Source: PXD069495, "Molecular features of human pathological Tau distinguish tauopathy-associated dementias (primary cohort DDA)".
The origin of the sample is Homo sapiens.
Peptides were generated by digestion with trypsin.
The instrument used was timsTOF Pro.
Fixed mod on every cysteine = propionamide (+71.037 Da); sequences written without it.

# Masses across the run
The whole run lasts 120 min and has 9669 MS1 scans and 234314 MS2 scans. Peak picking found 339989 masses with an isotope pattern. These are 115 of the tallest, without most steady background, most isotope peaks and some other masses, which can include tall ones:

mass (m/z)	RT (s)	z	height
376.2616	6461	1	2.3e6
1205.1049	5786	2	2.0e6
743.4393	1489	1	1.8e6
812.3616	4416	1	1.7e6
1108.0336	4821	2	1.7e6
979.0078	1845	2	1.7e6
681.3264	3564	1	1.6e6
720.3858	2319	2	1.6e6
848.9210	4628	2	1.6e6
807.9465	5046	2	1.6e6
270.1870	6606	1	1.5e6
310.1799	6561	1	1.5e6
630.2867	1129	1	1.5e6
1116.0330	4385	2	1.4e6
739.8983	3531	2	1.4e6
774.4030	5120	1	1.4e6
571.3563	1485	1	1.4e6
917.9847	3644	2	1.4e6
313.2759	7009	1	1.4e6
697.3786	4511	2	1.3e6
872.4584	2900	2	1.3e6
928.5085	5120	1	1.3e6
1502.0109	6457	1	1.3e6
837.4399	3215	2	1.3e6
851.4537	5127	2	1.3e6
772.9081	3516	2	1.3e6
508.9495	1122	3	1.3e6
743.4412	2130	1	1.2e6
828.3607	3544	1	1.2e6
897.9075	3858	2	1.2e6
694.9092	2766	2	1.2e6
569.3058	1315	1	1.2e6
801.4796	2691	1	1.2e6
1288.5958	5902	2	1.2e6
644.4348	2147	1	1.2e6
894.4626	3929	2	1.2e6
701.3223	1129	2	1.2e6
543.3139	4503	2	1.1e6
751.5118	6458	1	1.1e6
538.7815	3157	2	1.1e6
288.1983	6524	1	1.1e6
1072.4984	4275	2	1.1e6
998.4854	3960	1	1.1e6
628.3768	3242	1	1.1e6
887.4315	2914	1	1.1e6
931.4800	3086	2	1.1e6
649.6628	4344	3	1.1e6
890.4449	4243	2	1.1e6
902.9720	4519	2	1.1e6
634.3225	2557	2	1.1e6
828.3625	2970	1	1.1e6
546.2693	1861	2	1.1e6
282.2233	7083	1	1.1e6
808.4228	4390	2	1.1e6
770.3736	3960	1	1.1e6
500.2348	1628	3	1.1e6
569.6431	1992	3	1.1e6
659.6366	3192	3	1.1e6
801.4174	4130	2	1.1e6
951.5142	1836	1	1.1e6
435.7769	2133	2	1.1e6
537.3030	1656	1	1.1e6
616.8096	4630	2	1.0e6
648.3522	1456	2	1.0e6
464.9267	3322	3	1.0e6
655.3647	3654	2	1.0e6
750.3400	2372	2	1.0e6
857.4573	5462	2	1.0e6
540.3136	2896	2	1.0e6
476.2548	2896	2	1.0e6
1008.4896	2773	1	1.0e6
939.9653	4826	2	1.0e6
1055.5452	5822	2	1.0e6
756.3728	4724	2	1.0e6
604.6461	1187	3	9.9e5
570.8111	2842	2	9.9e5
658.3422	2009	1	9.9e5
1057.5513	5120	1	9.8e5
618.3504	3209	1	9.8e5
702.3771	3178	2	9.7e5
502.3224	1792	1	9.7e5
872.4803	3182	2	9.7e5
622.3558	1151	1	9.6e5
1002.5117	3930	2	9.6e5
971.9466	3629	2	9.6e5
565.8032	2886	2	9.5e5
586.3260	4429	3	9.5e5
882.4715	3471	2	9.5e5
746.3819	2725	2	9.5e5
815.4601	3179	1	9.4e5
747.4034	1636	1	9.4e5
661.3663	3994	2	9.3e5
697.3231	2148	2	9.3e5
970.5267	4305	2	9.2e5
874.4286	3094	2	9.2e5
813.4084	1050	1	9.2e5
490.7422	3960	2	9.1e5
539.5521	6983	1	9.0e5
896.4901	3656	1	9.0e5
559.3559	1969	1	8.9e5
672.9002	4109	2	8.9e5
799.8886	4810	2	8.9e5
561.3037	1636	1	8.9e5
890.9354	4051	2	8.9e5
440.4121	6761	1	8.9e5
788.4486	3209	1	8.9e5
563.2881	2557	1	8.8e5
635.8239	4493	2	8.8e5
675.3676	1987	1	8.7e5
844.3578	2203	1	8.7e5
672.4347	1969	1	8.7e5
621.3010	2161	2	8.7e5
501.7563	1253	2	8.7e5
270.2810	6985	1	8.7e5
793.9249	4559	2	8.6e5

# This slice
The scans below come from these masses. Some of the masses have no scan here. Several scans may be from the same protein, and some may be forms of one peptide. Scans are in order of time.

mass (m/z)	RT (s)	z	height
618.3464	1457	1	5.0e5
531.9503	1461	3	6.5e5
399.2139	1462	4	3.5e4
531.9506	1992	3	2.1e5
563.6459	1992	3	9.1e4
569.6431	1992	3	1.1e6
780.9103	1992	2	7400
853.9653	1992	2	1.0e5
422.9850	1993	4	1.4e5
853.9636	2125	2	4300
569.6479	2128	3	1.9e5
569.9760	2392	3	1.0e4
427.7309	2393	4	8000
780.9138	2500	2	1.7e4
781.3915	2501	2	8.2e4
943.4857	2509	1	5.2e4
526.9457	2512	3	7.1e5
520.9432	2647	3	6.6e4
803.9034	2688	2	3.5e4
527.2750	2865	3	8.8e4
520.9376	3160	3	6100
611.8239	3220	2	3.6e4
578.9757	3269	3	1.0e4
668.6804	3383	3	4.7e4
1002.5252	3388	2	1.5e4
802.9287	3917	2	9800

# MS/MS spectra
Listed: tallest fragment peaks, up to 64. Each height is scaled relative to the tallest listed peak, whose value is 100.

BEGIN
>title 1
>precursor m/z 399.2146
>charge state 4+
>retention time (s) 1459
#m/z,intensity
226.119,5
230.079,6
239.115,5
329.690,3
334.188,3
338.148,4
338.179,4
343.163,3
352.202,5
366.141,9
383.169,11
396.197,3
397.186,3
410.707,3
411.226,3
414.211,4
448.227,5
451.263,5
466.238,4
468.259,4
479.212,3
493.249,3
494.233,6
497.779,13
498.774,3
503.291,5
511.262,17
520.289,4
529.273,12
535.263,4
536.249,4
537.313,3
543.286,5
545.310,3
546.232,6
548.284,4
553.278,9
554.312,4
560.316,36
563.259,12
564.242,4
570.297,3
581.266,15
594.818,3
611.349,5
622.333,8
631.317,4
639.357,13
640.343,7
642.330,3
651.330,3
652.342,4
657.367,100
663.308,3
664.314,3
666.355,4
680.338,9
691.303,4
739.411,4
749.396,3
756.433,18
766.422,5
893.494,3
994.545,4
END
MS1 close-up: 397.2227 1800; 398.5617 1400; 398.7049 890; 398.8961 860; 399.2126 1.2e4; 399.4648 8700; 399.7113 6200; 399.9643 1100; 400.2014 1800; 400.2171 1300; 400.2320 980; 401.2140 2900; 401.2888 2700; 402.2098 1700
Fragment assignments: 503.291 (y5+); 560.316 (y6+); 657.367 (y7+); 756.433 (y8+); 893.494 (y9+); 994.545 (y10+); 497.779 (y10++); 554.312 (y11++); 611.349 (y12++); 543.286 (y6-NH3+); 640.343 (y7-NH3+); 739.411 (y8-NH3+); 545.310 (y11-H2O++); 410.707 (b8-H2O++); 239.115 (internal TH); 334.188 (internal HVP); 338.179 (internal THV); 343.163 (internal LDN); 383.169 (internal PGGGN); 451.263 (internal ITHV); 466.238 (internal NITH); 511.262 (internal PGGGNK)
Proposed peptide: GSLDNITHVPGGGNKK [very strong]

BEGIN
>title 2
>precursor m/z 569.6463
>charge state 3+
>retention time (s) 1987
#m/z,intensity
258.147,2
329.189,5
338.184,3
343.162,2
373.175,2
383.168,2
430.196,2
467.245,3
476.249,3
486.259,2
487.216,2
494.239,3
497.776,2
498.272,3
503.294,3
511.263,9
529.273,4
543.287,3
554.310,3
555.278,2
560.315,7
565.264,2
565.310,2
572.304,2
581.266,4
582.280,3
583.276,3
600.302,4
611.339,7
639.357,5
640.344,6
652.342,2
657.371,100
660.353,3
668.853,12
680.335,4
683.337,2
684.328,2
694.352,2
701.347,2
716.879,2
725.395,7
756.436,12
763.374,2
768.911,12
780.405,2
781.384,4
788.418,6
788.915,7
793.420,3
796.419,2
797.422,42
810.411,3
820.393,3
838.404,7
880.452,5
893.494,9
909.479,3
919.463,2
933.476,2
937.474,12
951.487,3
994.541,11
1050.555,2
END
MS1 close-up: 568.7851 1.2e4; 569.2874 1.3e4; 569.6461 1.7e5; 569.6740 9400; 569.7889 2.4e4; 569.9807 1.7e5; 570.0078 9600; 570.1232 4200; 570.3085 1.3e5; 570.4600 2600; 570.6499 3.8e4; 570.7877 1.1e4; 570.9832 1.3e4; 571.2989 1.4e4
Compared with scan 1, this peptide measures about 113.09 Da heavier. Shared peaks include that scan's y5+, y6+, y7+, y8+, y9+, y10+, y10++ and y12++.
Fragment assignments: 503.294 (y5+); 560.315 (y6+); 657.371 (y7+); 329.189 (y7++); 756.436 (y8+); 893.494 (y9+); 994.541 (y10+); 497.776 (y10++); 611.339 (y12++); 668.853 (y13++); 725.395 (y14++); 768.911 (y15++); 797.422 (y16++); 258.147 (b3+); 486.259 (b5+); 600.302 (b6+); 951.487 (b9+); 476.249 (b9++); 1050.555 (b10+); 543.287 (y6-NH3+); 640.344 (y7-NH3+); 716.879 (y14-NH3++); 788.418 (y16-H2O++); 788.915 (y16-NH3++); 583.276 (b6-NH3+); 796.419 (b8-H2O+); 933.476 (b9-H2O+); 467.245 (b9-H2O++); 565.310 (b11-H2O++); 572.304 (a6+); 338.184 (internal THV); 343.162 (internal LDN); 373.175 (internal GSLD); 383.168 (internal PGGGN); 430.196 (internal SLDN); 511.263 (internal PGGGNK)
Proposed peptide: IGSLDNITHVPGGGNKK [very strong]

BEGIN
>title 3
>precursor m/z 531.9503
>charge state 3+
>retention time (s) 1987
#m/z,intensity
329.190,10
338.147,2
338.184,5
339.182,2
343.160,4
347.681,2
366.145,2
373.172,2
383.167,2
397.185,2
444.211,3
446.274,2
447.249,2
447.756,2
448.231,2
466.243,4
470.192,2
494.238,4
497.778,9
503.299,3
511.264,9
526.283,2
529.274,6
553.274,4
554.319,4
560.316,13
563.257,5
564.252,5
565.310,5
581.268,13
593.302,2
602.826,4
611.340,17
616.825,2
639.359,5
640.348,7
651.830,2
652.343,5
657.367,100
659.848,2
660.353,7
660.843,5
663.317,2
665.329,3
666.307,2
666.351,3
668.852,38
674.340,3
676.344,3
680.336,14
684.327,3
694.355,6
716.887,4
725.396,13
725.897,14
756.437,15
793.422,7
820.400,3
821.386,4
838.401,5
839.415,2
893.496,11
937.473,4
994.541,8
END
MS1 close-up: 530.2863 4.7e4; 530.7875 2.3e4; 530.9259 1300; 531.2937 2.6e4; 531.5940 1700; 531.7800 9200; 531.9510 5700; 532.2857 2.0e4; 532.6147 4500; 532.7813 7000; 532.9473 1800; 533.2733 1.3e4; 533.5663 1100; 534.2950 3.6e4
The same neutral mass as scan 1, in a different charge state, but 9 min later. Shared peaks include that scan's y6+, y7+, y8+, y9+, y10+, y10++, y11++ and y12++.
Fragment assignments: 446.274 (y4+); 503.299 (y5+); 560.316 (y6+); 657.367 (y7+); 329.190 (y7++); 756.437 (y8+); 893.496 (y9+); 447.249 (y9++); 994.541 (y10+); 497.778 (y10++); 554.319 (y11++); 611.340 (y12++); 668.852 (y13++); 725.396 (y14++); 373.172 (b4+); 838.401 (b8+); 937.473 (b9+); 640.348 (y7-NH3+); 602.826 (y12-NH3++); 659.848 (y13-H2O++); 716.887 (y14-NH3++); 470.192 (b5-NH3+); 684.327 (b7-NH3+); 820.400 (b8-H2O+); 821.386 (b8-NH3+); 338.184 (internal THV); 343.160 (internal LDN); 383.167 (internal PGGGN); 444.211 (internal DNIT); 466.243 (internal NITH); 511.264 (internal PGGGNK); 725.897 (y14++ M+1)
Proposed peptide: GSLDNITHVPGGGNKK [very strong]

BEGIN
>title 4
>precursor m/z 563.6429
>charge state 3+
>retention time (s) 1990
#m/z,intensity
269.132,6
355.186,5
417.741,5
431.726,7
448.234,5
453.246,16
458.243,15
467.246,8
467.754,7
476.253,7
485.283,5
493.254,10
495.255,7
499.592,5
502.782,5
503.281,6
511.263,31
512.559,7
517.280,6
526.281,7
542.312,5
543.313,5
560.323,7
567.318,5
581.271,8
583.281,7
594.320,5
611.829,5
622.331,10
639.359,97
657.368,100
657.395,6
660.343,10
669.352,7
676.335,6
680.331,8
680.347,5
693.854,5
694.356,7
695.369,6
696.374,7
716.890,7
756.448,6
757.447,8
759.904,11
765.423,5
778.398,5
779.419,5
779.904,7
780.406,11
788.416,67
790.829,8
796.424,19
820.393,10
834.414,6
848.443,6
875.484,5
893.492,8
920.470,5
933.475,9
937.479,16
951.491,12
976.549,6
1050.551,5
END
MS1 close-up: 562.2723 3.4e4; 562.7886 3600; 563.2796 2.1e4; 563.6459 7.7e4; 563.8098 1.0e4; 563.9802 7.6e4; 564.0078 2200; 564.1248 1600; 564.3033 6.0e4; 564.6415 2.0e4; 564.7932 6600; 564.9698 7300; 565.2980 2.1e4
Fragment assignments: -
Proposed peptide: unidentified

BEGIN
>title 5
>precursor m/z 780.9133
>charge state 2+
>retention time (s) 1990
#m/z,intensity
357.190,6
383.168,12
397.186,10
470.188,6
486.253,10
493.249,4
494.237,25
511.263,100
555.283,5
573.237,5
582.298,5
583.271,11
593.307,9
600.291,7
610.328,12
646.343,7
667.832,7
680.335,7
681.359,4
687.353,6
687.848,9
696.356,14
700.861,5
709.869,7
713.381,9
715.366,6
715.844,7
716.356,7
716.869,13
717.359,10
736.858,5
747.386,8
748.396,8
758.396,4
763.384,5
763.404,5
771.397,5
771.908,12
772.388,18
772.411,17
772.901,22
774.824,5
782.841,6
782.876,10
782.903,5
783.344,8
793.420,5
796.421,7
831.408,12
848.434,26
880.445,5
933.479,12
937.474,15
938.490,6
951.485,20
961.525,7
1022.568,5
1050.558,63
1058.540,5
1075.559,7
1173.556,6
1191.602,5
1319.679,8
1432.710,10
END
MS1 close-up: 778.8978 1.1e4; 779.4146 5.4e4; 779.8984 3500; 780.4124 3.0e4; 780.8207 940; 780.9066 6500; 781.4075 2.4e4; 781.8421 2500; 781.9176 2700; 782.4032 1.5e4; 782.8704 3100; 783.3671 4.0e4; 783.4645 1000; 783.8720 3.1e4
Fragment assignments: -
Proposed peptide: none found

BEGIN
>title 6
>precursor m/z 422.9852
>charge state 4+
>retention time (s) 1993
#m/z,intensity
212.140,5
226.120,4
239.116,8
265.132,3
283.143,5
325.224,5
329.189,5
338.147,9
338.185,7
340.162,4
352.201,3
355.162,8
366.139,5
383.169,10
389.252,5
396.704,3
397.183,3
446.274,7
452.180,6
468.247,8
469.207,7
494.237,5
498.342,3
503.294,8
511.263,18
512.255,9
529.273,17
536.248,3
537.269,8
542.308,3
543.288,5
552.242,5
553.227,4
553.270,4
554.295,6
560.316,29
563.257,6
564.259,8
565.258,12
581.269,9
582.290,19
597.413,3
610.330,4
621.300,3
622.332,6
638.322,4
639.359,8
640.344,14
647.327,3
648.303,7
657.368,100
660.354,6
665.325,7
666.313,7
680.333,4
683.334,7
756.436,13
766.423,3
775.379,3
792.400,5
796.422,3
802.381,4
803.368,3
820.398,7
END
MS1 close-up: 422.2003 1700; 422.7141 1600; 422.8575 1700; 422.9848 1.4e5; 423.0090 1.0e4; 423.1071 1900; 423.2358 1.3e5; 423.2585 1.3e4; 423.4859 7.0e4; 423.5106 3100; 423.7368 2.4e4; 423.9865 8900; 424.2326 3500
Fragment assignments: 389.252 (y3+); 446.274 (y4+); 503.294 (y5+); 560.316 (y6+); 657.368 (y7+); 329.189 (y7++); 756.436 (y8+); 468.247 (b5+); 582.290 (b6+); 796.422 (b8+); 622.332 (b13++); 543.288 (y6-NH3+); 640.344 (y7-NH3+); 565.258 (b6-NH3+); 212.140 (a3+); 554.295 (a6+); 239.116 (internal TH); 338.185 (internal THV); 352.201 (internal ITH); 355.162 (internal GS(-h2o)LD); 383.169 (internal PGGGN); 511.263 (internal PGGGNK)
Proposed peptide: IGS(-h2o)LDNITHVPGGGNKK [weak]; or IGSLD(-h2o)NITHVPGGGNKK [weak]; or IGSLDNIT(-h2o)HVPGGGNKK [very weak]

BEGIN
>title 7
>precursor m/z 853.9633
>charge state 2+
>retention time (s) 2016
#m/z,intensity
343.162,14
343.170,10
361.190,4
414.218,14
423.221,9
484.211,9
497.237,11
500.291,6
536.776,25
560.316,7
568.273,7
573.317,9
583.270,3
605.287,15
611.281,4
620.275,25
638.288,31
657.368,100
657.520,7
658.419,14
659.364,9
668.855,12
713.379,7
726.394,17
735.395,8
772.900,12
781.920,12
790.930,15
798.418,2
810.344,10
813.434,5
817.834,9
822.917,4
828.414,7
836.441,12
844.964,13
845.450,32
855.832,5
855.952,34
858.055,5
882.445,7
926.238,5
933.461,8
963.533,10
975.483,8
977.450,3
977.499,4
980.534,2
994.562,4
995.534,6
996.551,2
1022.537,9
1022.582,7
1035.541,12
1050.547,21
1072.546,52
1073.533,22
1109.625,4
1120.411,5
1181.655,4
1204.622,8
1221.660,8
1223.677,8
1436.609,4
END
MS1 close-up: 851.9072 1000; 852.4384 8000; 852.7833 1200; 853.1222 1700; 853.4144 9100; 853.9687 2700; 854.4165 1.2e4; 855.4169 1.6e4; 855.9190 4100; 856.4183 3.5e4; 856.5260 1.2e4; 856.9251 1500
The same neutral mass as scan 2, in a different charge state and at about the same time. Recurring here: that scan's b10+, y6+, y7+, y10+ and y13++.
Fragment assignments: 560.316 (y6+); 657.368 (y7+); 994.562 (y10+); 1221.660 (y12+); 668.855 (y13++); 713.379 (b7+); 1050.547 (b10+); 1204.622 (b12+); 977.499 (y10-NH3+); 583.270 (b6-NH3+); 933.461 (b9-H2O+); 844.964 (parent-H2O++); 845.450 (parent-NH3++); 343.162 (internal LDN)
Proposed peptide: IGSLDNITHVPGGGNKK [strong]

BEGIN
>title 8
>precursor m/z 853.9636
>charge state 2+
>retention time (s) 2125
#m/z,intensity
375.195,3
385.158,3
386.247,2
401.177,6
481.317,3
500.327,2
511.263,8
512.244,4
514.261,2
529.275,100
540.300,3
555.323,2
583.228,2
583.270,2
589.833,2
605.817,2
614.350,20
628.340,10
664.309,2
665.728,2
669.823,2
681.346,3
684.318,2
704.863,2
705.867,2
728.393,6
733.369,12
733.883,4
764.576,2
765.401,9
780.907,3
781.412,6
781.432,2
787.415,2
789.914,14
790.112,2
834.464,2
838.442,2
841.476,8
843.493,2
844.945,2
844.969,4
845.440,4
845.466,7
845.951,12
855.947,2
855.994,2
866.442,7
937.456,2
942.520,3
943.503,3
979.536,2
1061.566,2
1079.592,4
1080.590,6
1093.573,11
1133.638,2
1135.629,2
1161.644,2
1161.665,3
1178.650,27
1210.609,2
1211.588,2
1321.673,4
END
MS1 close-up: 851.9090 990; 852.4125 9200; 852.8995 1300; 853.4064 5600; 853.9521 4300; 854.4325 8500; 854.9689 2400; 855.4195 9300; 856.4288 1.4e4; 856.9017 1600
Fragment assignments: 375.195 (y4+); 529.275 (y6+); 628.340 (y7+); 765.401 (y8+); 866.442 (y9+); 979.536 (y10+); 1093.573 (y11+); 1321.673 (y13+); 704.863 (y14++); 733.369 (y15++); 789.914 (y16++); 386.247 (b4+); 614.350 (b6+); 728.393 (b7+); 841.476 (b8+); 942.520 (b9+); 1079.592 (b10+); 540.300 (b10++); 1178.650 (b11+); 589.833 (b11++); 780.907 (b16++); 512.244 (y6-NH3+); 781.412 (y16-NH3++); 481.317 (b5-H2O+); 1061.566 (b10-H2O+); 1161.644 (b11-NH3+); 844.969 (parent-H2O++); 845.440 (parent-NH3++); 845.466 (parent-H2O++ M+1)
Proposed peptide: KIGSLDNITHVPGGGNK [very strong]

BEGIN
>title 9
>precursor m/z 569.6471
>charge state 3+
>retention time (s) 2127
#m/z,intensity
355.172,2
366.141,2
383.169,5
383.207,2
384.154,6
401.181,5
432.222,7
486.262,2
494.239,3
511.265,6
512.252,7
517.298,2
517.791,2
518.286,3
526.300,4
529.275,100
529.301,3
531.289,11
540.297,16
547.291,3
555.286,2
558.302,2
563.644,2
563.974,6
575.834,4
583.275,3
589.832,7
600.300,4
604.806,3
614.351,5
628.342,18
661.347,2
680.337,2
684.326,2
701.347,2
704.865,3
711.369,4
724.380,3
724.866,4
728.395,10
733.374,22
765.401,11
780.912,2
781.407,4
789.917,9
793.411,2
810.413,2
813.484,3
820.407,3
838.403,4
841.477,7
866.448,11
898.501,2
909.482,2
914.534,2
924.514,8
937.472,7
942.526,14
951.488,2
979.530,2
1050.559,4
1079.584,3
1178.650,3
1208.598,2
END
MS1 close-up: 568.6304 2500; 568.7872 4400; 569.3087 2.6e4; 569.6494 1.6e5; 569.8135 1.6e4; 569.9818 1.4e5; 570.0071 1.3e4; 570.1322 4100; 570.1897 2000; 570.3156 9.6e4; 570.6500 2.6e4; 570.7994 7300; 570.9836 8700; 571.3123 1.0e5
The same neutral mass as scan 8, at another charge and at about the same time. The peaks in common include that scan's y6+, y7+, y8+, y9+, y10+, y14++, y15++ and y16++.
Fragment assignments: 432.222 (y5+); 529.275 (y6+); 628.342 (y7+); 765.401 (y8+); 383.207 (y8++); 866.448 (y9+); 979.530 (y10+); 547.291 (y11++); 1208.598 (y12+); 604.806 (y12++); 661.347 (y13++); 704.865 (y14++); 733.374 (y15++); 789.917 (y16++); 614.351 (b6+); 728.395 (b7+); 841.477 (b8+); 942.526 (b9+); 1079.584 (b10+); 540.297 (b10++); 1178.650 (b11+); 589.832 (b11++); 780.912 (b16++); 512.252 (y6-NH3+); 724.866 (y15-NH3++); 781.407 (y16-NH3++); 711.369 (b7-NH3+); 924.514 (b9-H2O+); 531.289 (b10-H2O++); 813.484 (a8+); 914.534 (a9+); 563.644 (parent-H2O+++); 563.974 (parent-NH3+++); 383.169 (internal PGGGN)
Proposed peptide: KIGSLDNITHVPGGGNK [very strong]

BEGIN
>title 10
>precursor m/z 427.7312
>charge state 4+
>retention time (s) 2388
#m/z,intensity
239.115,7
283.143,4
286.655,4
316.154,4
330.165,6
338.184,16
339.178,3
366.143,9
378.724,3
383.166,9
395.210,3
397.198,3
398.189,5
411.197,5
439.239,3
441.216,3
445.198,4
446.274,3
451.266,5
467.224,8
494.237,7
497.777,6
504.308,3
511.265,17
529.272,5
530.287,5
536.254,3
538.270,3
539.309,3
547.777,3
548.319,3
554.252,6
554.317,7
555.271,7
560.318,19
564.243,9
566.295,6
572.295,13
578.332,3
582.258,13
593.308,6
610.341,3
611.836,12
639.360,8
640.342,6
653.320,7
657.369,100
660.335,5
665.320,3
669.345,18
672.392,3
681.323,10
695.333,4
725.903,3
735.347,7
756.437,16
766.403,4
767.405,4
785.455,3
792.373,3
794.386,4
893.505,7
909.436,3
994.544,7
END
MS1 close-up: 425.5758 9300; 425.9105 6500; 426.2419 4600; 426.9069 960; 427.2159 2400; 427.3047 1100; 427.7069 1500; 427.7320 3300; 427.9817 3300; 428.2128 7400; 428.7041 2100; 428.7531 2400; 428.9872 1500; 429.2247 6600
Compared with scan 2, the neutral mass is about 0.98 Da heavier. The peaks in common include scan 2's y6+, y7+, y8+, y9+, y10+ and y10++. Shifted by that mass, divided by the ion's charge: scan 2's y12++ to 611.836, y13++ to 669.345.
Fragment assignments: 446.274 (y4+); 560.318 (y6+); 657.369 (y7+); 756.437 (y8+); 378.724 (y8++); 893.505 (y9+); 994.544 (y10+); 497.777 (y10++); 554.317 (y11++); 611.836 (y12++); 669.345 (y13++); 660.335 (b14++); 640.342 (y7-NH3+); 566.295 (b11-NH3++); 239.115 (internal TH); 316.154 (internal SLD); 330.165 (internal N(deam)IT); 338.184 (internal THV); 383.166 (internal PGGGN); 445.198 (internal DN(deam)IT); 451.266 (internal ITHV); 467.224 (internal N(deam)ITH); 511.265 (internal PGGGNK)
Proposed peptide: IGSLDN(deam)ITHVPGGGNKK [very strong]

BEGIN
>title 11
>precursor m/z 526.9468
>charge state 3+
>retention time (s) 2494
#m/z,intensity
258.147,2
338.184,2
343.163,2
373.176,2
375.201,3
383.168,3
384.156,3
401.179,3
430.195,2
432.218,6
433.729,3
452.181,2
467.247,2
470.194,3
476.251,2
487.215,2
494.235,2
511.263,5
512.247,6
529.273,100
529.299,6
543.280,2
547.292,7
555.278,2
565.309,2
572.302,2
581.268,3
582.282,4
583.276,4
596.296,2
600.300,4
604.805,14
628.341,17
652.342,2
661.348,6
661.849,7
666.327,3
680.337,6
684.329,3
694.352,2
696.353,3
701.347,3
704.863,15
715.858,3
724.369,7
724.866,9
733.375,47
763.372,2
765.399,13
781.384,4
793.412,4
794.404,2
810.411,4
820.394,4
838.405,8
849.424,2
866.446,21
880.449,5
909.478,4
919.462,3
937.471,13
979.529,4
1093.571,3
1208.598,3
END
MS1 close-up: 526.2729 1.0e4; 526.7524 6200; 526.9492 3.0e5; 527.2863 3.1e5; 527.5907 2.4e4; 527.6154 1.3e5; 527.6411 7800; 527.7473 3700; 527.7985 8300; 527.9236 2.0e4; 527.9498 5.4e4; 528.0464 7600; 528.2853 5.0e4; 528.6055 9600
Relative to scan 7, this peptide measures about 128.09 Da lighter. Moved by the same mass, divided by the ion's charge: scan 7's y6+ to 432.218 (y5+ here), y7+ to 529.273 (y6+ here), y12+ to 1093.571 (y11+ here), y13++ to 604.805 (y12++ here).
Fragment assignments: 375.201 (y4+); 432.218 (y5+); 529.273 (y6+); 628.341 (y7+); 765.399 (y8+); 866.446 (y9+); 433.729 (y9++); 979.529 (y10+); 1093.571 (y11+); 547.292 (y11++); 1208.598 (y12+); 604.805 (y12++); 661.348 (y13++); 704.863 (y14++); 733.375 (y15++); 258.147 (b3+); 600.300 (b6+); 476.251 (b9++); 512.247 (y6-NH3+); 849.424 (y9-NH3+); 596.296 (y12-NH3++); 652.342 (y13-H2O++); 724.369 (y15-H2O++); 724.866 (y15-NH3++); 582.282 (b6-H2O+); 583.276 (b6-NH3+); 696.353 (b7-NH3+); 467.247 (b9-H2O++); 565.309 (b11-H2O++); 572.302 (a6+); 338.184 (internal THV); 343.163 (internal LDN); 383.168 (internal PGGGN); 430.195 (internal SLDN); 661.849 (y13++ M+1)
Proposed peptide: IGSLDNITHVPGGGNK [very strong]

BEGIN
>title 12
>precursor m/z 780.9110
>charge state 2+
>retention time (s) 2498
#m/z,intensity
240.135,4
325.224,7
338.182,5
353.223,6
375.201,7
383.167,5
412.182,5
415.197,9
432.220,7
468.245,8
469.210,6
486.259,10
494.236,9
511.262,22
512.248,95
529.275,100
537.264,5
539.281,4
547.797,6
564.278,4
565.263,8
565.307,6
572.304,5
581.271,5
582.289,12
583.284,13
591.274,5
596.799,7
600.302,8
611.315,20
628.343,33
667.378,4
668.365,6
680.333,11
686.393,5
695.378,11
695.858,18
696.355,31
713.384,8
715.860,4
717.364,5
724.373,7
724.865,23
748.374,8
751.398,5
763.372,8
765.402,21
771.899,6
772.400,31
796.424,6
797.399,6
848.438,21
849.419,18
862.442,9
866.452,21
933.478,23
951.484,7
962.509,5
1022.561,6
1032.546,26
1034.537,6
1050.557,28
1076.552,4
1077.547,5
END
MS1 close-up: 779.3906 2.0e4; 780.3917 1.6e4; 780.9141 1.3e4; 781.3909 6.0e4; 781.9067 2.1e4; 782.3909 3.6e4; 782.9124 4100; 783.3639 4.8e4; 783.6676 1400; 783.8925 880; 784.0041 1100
Fragment assignments: -
Proposed peptide: not identified

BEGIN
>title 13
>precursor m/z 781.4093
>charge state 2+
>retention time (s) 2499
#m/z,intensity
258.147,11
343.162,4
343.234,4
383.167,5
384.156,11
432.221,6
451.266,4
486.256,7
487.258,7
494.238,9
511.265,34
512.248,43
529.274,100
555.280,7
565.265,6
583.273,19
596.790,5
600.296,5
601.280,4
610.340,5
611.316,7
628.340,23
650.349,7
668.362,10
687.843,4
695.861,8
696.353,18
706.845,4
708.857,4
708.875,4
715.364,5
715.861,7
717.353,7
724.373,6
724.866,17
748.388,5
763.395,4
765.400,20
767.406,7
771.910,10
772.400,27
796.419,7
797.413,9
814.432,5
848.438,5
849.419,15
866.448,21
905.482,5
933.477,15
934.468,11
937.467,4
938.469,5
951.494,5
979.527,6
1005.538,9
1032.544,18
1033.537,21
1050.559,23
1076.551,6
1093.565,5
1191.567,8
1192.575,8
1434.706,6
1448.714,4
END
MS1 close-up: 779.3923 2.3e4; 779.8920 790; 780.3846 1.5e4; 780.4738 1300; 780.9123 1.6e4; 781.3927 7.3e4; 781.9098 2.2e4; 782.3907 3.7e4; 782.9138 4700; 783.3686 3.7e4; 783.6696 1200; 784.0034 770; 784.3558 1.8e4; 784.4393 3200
Against scan 11, this peptide measures about 17.01 Da lighter. Shared peaks include that scan's b3+, y5+, y6+, y7+, y8+, y9+ and y10+. Shifted by that mass, divided by the ion's charge: scan 11's b6+ to 583.273, y11+ to 1076.551, y12+ to 1191.567, y15++ to 724.866.
Fragment assignments: 432.221 (y5+); 529.274 (y6+); 628.340 (y7+); 765.400 (y8+); 866.448 (y9+); 979.527 (y10+); 1076.551 (y11+); 1191.567 (y12+); 1448.714 (y15+); 724.866 (y15++); 258.147 (b3+); 486.256 (b5+); 583.273 (b6+); 696.353 (b7+); 797.413 (b8+); 934.468 (b9+); 1033.537 (b10+); 512.248 (y6-NH3+); 611.316 (y7-NH3+); 748.388 (y8-NH3+); 848.438 (y9-H2O+); 849.419 (y9-NH3+); 687.843 (y14-NH3++); 715.861 (y15-H2O++); 565.265 (b6-H2O+); 555.280 (a6+); 668.362 (a7+); 1005.538 (a10+); 772.400 (parent-H2O++); 383.167 (internal PGGGN); 451.266 (internal ITHV); 1192.575 (y12+ M+1)
Proposed peptide: IGSLDN(-nh3)ITHVPGGGNK [moderate]

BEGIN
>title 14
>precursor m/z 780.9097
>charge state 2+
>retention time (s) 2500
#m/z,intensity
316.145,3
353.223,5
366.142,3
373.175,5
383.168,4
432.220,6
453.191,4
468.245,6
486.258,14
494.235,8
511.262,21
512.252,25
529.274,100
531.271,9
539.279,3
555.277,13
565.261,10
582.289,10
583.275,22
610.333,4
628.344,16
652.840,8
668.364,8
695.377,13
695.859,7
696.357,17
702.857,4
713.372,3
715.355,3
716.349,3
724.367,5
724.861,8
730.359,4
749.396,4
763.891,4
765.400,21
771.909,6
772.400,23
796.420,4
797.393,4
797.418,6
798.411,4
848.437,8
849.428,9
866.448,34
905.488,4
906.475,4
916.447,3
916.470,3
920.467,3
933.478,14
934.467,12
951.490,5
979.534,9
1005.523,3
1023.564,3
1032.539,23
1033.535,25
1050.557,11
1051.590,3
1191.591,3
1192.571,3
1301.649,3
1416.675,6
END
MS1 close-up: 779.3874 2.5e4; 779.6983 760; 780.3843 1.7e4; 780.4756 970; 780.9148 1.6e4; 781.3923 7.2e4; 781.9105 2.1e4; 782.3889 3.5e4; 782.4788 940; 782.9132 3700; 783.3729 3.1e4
Fragment assignments: -
Proposed peptide: none found

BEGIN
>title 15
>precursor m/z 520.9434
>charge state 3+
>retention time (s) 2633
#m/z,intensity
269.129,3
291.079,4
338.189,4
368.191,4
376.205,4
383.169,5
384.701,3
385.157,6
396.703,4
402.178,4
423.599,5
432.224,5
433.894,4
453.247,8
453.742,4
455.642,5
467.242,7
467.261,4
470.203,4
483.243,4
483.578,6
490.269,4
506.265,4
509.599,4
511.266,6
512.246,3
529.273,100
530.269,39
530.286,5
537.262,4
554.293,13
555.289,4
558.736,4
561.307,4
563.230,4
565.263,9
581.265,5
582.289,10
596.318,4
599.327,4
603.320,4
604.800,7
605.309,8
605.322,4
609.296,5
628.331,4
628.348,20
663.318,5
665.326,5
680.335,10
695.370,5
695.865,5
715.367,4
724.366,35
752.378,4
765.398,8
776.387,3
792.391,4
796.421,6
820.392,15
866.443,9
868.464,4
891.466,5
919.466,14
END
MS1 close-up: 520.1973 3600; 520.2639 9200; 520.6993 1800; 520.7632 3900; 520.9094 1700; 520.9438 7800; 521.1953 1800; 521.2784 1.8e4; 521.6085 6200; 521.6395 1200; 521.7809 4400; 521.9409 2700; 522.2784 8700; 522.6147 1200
Against scan 11, the neutral mass is about 18.01 Da lighter. The peaks in common include scan 11's y5+, y6+, y7+, y8+, y9+ and y12++. Moved by the same mass, divided by the ion's charge: scan 11's b6+ to 582.289, b9++ to 467.242, y14++ to 695.865, y15++ to 724.366.
Fragment assignments: 432.224 (y5+); 529.273 (y6+); 628.348 (y7+); 765.398 (y8+); 866.443 (y9+); 490.269 (y10++); 604.800 (y12++); 695.865 (y14++); 724.366 (y15++); 582.289 (b6+); 695.370 (b7+); 796.421 (b8+); 467.242 (b9++); 512.246 (y6-NH3+); 715.367 (y15-H2O++); 565.263 (b6-NH3+); 554.293 (a6+); 383.169 (internal PGGGN)
Proposed peptide: IGS(-h2o)LDNITHVPGGGNK [moderate]; or IGSLD(-h2o)NITHVPGGGNK [very weak]

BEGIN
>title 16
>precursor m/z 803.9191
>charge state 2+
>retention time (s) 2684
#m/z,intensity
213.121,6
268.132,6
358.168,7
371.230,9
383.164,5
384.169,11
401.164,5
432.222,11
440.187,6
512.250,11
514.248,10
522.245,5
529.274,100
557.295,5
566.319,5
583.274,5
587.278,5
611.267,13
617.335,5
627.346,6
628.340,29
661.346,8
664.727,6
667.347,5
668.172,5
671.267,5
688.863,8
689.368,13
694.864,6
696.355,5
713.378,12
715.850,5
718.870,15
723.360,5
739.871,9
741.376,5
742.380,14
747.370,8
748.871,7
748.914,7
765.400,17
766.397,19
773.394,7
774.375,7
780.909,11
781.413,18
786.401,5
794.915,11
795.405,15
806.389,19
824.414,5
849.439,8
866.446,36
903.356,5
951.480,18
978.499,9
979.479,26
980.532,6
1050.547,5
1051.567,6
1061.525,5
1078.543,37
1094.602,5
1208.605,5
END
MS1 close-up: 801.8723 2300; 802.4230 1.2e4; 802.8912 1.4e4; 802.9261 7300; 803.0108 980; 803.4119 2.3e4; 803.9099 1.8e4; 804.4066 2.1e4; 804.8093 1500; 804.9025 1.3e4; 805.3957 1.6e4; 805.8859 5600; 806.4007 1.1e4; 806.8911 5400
Fragment assignments: -
Proposed peptide: none found

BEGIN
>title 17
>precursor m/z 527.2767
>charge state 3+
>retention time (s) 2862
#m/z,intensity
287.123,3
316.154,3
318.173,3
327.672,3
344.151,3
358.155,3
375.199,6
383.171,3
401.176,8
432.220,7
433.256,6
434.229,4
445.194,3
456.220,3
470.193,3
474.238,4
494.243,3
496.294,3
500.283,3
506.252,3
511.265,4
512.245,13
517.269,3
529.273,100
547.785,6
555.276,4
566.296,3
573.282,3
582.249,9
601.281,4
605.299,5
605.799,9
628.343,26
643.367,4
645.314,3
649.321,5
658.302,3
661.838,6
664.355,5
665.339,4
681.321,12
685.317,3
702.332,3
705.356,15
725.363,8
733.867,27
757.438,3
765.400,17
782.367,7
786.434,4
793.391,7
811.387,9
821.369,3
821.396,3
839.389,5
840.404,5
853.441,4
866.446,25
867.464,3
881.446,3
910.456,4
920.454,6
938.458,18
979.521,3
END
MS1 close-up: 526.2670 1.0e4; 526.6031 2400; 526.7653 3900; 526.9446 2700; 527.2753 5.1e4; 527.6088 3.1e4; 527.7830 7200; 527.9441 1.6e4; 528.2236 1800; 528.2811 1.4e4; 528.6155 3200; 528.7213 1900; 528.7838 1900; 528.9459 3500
Against scan 11, the neutral mass is about 0.99 Da heavier. Shared peaks include scan 11's y4+, y5+, y6+, y7+, y8+, y9+ and y10+. Shifted by that mass, divided by the ion's charge: scan 11's b6+ to 601.281, y11++ to 547.785, y12++ to 605.299, y13++ to 661.838, y14++ to 705.356.
Fragment assignments: 318.173 (y3+); 375.199 (y4+); 432.220 (y5+); 529.273 (y6+); 628.343 (y7+); 765.400 (y8+); 866.446 (y9+); 979.521 (y10+); 547.785 (y11++); 605.299 (y12++); 661.838 (y13++); 705.356 (y14++); 733.867 (y15++); 601.281 (b6+); 512.245 (y6-NH3+); 517.269 (b10-H2O++); 445.194 (internal DN(deam)IT)
Proposed peptide: IGSLDN(deam)ITHVPGGGNK [very strong]

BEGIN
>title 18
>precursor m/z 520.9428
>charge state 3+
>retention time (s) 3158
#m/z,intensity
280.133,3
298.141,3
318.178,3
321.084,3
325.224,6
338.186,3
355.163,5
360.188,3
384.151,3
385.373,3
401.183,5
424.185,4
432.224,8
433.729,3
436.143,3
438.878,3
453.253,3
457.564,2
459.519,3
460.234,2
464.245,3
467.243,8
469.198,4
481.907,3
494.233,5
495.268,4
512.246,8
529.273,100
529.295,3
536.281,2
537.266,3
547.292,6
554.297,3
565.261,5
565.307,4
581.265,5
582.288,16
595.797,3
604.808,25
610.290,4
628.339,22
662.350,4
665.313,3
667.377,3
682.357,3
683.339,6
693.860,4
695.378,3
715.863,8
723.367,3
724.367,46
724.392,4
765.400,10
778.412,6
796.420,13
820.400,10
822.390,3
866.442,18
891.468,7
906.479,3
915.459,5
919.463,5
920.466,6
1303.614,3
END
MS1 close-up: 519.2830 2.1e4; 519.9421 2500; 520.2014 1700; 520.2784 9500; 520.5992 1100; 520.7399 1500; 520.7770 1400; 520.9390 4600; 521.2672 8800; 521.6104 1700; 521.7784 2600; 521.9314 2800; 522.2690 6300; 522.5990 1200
Relative to scan 11, the neutral mass is about 18.01 Da lighter. Recurring here: scan 11's y5+, y6+, y7+, y8+, y9+, y9++, y11++ and y12++. Shifted by that mass, divided by the ion's charge: scan 11's b6+ to 582.288, b9++ to 467.243, y15++ to 724.367.
Fragment assignments: 318.178 (y3+); 432.224 (y5+); 529.273 (y6+); 628.339 (y7+); 765.400 (y8+); 866.442 (y9+); 433.729 (y9++); 547.292 (y11++); 604.808 (y12++); 724.367 (y15++); 582.288 (b6+); 695.378 (b7+); 796.420 (b8+); 467.243 (b9++); 565.307 (b11++); 512.246 (y6-NH3+); 595.797 (y12-H2O++); 715.863 (y15-NH3++); 565.261 (b6-NH3+); 778.412 (b8-H2O+); 915.459 (b9-H2O+); 554.297 (a6+); 667.377 (a7+); 298.141 (internal S(-h2o)LD); 355.163 (internal GS(-h2o)LD)
Proposed peptide: IGS(-h2o)LDNITHVPGGGNK [moderate]; or IGSLD(-h2o)NITHVPGGGNK [very weak]

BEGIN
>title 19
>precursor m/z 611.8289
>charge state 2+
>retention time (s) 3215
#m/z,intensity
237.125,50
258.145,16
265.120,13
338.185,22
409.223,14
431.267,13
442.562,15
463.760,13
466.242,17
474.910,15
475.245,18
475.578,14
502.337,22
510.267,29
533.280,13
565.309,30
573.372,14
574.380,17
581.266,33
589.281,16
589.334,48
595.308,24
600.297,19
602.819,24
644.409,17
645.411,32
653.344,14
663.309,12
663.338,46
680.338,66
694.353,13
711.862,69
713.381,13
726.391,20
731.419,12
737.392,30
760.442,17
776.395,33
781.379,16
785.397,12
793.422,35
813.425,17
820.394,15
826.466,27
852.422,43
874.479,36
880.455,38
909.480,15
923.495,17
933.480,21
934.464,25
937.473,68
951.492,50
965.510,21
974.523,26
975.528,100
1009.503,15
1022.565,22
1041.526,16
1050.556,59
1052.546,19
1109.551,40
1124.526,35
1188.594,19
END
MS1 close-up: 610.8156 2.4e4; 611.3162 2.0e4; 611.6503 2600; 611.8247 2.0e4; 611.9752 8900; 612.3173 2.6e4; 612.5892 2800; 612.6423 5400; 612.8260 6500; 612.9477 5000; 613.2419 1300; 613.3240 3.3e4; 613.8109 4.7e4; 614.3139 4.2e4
Compared with scan 11, this peptide measures about 356.18 Da lighter. Shared peaks include scan 11's b3+ and b6+. Moved by the same mass: scan 11's y8+ to 409.223 (y4+ here), y9+ to 510.267 (y5+ here), y11+ to 737.392 (y7+ here), y12+ to 852.422 (y8+ here).
Fragment assignments: 409.223 (y4+); 510.267 (y5+); 737.392 (y7+); 852.422 (y8+); 965.510 (y9+); 1052.546 (y10+); 1109.551 (y11+); 258.145 (b3+); 600.297 (b6+); 713.381 (b7+); 951.492 (b9+); 1050.556 (b10+); 933.480 (b9-H2O+); 934.464 (b9-NH3+); 565.309 (b11-H2O++); 923.495 (a9+); 1022.565 (a10+); 602.819 (parent-H2O++); 338.185 (internal THV); 466.242 (internal NITH)
Proposed peptide: IGSLDNITHVPG [very strong]

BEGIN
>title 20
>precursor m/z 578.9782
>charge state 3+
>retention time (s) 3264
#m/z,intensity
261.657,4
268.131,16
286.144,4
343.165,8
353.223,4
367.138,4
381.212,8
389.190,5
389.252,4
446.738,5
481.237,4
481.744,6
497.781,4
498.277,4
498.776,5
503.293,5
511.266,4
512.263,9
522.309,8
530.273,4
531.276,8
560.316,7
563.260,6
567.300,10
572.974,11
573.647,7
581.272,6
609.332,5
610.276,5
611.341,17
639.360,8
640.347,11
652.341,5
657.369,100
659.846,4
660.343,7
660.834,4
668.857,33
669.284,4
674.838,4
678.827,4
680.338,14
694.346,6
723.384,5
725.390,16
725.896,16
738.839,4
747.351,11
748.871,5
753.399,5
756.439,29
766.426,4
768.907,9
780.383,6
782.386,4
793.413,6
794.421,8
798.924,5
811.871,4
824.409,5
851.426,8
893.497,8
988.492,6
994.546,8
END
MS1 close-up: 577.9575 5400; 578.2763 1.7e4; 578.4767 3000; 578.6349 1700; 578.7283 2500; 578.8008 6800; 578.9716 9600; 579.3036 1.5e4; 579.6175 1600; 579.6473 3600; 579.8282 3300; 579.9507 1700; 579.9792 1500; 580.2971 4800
Compared with scan 2, this peptide measures about 28.00 Da heavier. Recurring here: that scan's y8+, y9+, y10+, y10++, y12++, y13++, y14++ and y15++. Moved by the same mass: that scan's b3+ to 286.144.
Fragment assignments: 389.252 (y3+); 503.293 (y5+); 560.316 (y6+); 657.369 (y7+); 756.439 (y8+); 893.497 (y9+); 994.546 (y10+); 497.781 (y10++); 611.341 (y12++); 668.857 (y13++); 725.390 (y14++); 768.907 (y15++); 286.144 (b3+); 640.347 (y7-NH3+); 659.846 (y13-H2O++); 660.343 (y13-NH3++); 268.131 (b3-H2O+); 381.212 (b4-H2O+); 610.276 (b6-H2O+); 824.409 (b8-H2O+); 481.237 (b9-H2O++); 572.974 (parent-H2O+++); 343.165 (internal LDN); 511.266 (internal PGGGNK); 725.896 (y14++ M+1)
Proposed peptide: (fo)-IGSLDNITHVPGGGNKK [strong]

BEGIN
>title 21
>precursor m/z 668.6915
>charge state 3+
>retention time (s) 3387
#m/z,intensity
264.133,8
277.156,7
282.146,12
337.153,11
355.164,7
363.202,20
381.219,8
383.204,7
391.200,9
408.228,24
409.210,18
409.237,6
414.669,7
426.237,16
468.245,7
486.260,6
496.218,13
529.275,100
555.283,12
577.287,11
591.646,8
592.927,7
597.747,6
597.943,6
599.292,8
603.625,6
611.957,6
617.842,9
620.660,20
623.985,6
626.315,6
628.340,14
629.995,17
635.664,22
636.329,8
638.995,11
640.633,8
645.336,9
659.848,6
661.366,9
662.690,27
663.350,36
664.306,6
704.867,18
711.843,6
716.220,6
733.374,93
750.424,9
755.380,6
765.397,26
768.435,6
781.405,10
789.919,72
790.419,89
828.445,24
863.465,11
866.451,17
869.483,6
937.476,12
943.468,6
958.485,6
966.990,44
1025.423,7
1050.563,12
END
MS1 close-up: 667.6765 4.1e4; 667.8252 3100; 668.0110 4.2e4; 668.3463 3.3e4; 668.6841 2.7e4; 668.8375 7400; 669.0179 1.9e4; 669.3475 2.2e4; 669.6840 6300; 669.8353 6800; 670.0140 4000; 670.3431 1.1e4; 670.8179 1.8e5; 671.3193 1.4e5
Fragment assignments: -
Proposed peptide: none found

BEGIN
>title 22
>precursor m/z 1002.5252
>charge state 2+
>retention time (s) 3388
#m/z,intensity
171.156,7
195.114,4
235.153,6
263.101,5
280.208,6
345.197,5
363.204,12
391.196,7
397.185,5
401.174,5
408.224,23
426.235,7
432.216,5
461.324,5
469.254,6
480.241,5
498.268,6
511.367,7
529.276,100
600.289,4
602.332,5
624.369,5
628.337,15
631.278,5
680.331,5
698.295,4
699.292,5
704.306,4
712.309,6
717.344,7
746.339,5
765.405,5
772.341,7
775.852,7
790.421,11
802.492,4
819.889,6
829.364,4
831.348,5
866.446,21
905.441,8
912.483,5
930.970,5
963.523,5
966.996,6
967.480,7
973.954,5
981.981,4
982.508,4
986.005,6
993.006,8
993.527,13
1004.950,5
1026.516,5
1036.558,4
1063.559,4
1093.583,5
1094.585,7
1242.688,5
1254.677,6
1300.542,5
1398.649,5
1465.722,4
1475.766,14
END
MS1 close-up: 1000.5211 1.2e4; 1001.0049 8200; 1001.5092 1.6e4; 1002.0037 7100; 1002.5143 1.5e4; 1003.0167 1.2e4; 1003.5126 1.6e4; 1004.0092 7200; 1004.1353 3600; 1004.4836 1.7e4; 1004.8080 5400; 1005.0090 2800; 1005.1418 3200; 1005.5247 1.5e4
Fragment assignments: 432.216 (y5+); 529.276 (y6+); 628.337 (y7+); 765.405 (y8+); 866.446 (y9+); 1093.583 (y11+); 1465.722 (y15+); 426.235 (b4+); 1475.766 (b14+); 408.224 (b4-H2O+); 993.527 (parent-H2O++); 1094.585 (y11+ M+1)
Proposed peptide: VQ(-nh3)SKIGSLDNITHVPGGGNK [very weak]

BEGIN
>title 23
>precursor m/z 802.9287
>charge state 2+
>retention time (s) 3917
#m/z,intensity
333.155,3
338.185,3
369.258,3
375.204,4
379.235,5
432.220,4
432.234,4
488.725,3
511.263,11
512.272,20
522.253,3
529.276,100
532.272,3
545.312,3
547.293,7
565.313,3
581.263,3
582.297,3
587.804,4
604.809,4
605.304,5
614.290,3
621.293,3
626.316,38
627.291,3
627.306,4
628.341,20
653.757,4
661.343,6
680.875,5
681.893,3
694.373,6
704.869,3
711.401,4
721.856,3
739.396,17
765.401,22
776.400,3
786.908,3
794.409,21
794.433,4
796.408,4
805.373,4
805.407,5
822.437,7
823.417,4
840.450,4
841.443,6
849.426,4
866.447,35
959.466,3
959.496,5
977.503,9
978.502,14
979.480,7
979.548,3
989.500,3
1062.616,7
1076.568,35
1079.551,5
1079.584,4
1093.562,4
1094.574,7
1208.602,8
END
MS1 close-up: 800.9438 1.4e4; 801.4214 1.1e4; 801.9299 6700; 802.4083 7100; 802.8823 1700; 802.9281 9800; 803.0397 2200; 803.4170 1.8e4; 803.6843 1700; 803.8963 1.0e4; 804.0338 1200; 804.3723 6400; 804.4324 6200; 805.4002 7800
Relative to scan 11, the neutral mass is about 26.02 Da heavier. Shared peaks include that scan's y9+, y10+, y11+, y11++, y12+, y12++, y13++ and y14++. Shifted by that mass: scan 11's b6+ to 626.316.
Fragment assignments: 375.204 (y4+); 432.220 (y5+); 529.276 (y6+); 628.341 (y7+); 765.401 (y8+); 866.447 (y9+); 979.548 (y10+); 1093.562 (y11+); 547.293 (y11++); 1208.602 (y12+); 604.809 (y12++); 661.343 (y13++); 704.869 (y14++); 512.272 (b5+); 626.316 (b6+); 739.396 (b7+); 840.450 (b8+); 977.503 (b9+); 1076.568 (b10+); 849.426 (y9-NH3+); 379.235 (b4-H2O+); 822.437 (b8-H2O+); 823.417 (b8-NH3+); 959.496 (b9-H2O+); 711.401 (a7+); 794.409 (parent-NH3++); 338.185 (internal THV)
Proposed peptide: (+26)-IGSLDNITHVPGGGNK [strong]

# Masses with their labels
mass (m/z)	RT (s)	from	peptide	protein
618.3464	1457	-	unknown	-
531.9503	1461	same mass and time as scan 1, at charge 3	GSLDNITHVPGGGNKK	MAPT
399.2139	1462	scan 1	GSLDNITHVPGGGNKK	MAPT
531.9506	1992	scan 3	GSLDNITHVPGGGNKK	MAPT
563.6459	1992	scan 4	unknown	-
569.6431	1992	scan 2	IGSLDNITHVPGGGNKK	MAPT
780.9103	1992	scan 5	unknown	-
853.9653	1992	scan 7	IGSLDNITHVPGGGNKK	MAPT
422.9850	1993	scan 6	IGS(-h2o)LDNITHVPGGGNKK (site uncertain)	MAPT
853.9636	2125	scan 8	KIGSLDNITHVPGGGNK	MAPT
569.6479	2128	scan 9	KIGSLDNITHVPGGGNK	MAPT
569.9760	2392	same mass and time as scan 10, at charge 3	IGSLDN(deam)ITHVPGGGNKK	MAPT
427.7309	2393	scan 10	IGSLDN(deam)ITHVPGGGNKK	MAPT
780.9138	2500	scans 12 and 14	unknown	-
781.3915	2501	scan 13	IGSLDN(-nh3)ITHVPGGGNK (uncertain)	MAPT, if the peptide is right
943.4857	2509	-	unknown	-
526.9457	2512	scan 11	IGSLDNITHVPGGGNK	MAPT
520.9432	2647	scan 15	IGS(-h2o)LDNITHVPGGGNK (site uncertain)	MAPT
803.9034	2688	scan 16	unknown	-
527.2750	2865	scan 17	IGSLDN(deam)ITHVPGGGNK	MAPT
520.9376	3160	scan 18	IGS(-h2o)LDNITHVPGGGNK (site uncertain)	MAPT
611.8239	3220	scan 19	IGSLDNITHVPG	MAPT
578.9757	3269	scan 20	(fo)-IGSLDNITHVPGGGNKK	MAPT
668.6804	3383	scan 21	unknown	-
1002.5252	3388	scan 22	VQ(-nh3)SKIGSLDNITHVPGGGNK (only a guess)	MAPT, if the peptide is right
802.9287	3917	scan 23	(+26)-IGSLDNITHVPGGGNK	MAPT

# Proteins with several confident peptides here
- Scans 1, 2, 3, 6, 7, 8, 9, 10, 11, 15, 17, 18, 19, 20 and 23: 5 peptides of Microtubule-associated protein tau (MAPT, P10636). These scans cover residues 670-687 of its 758 residues. Scans 13 and 22 may belong here too.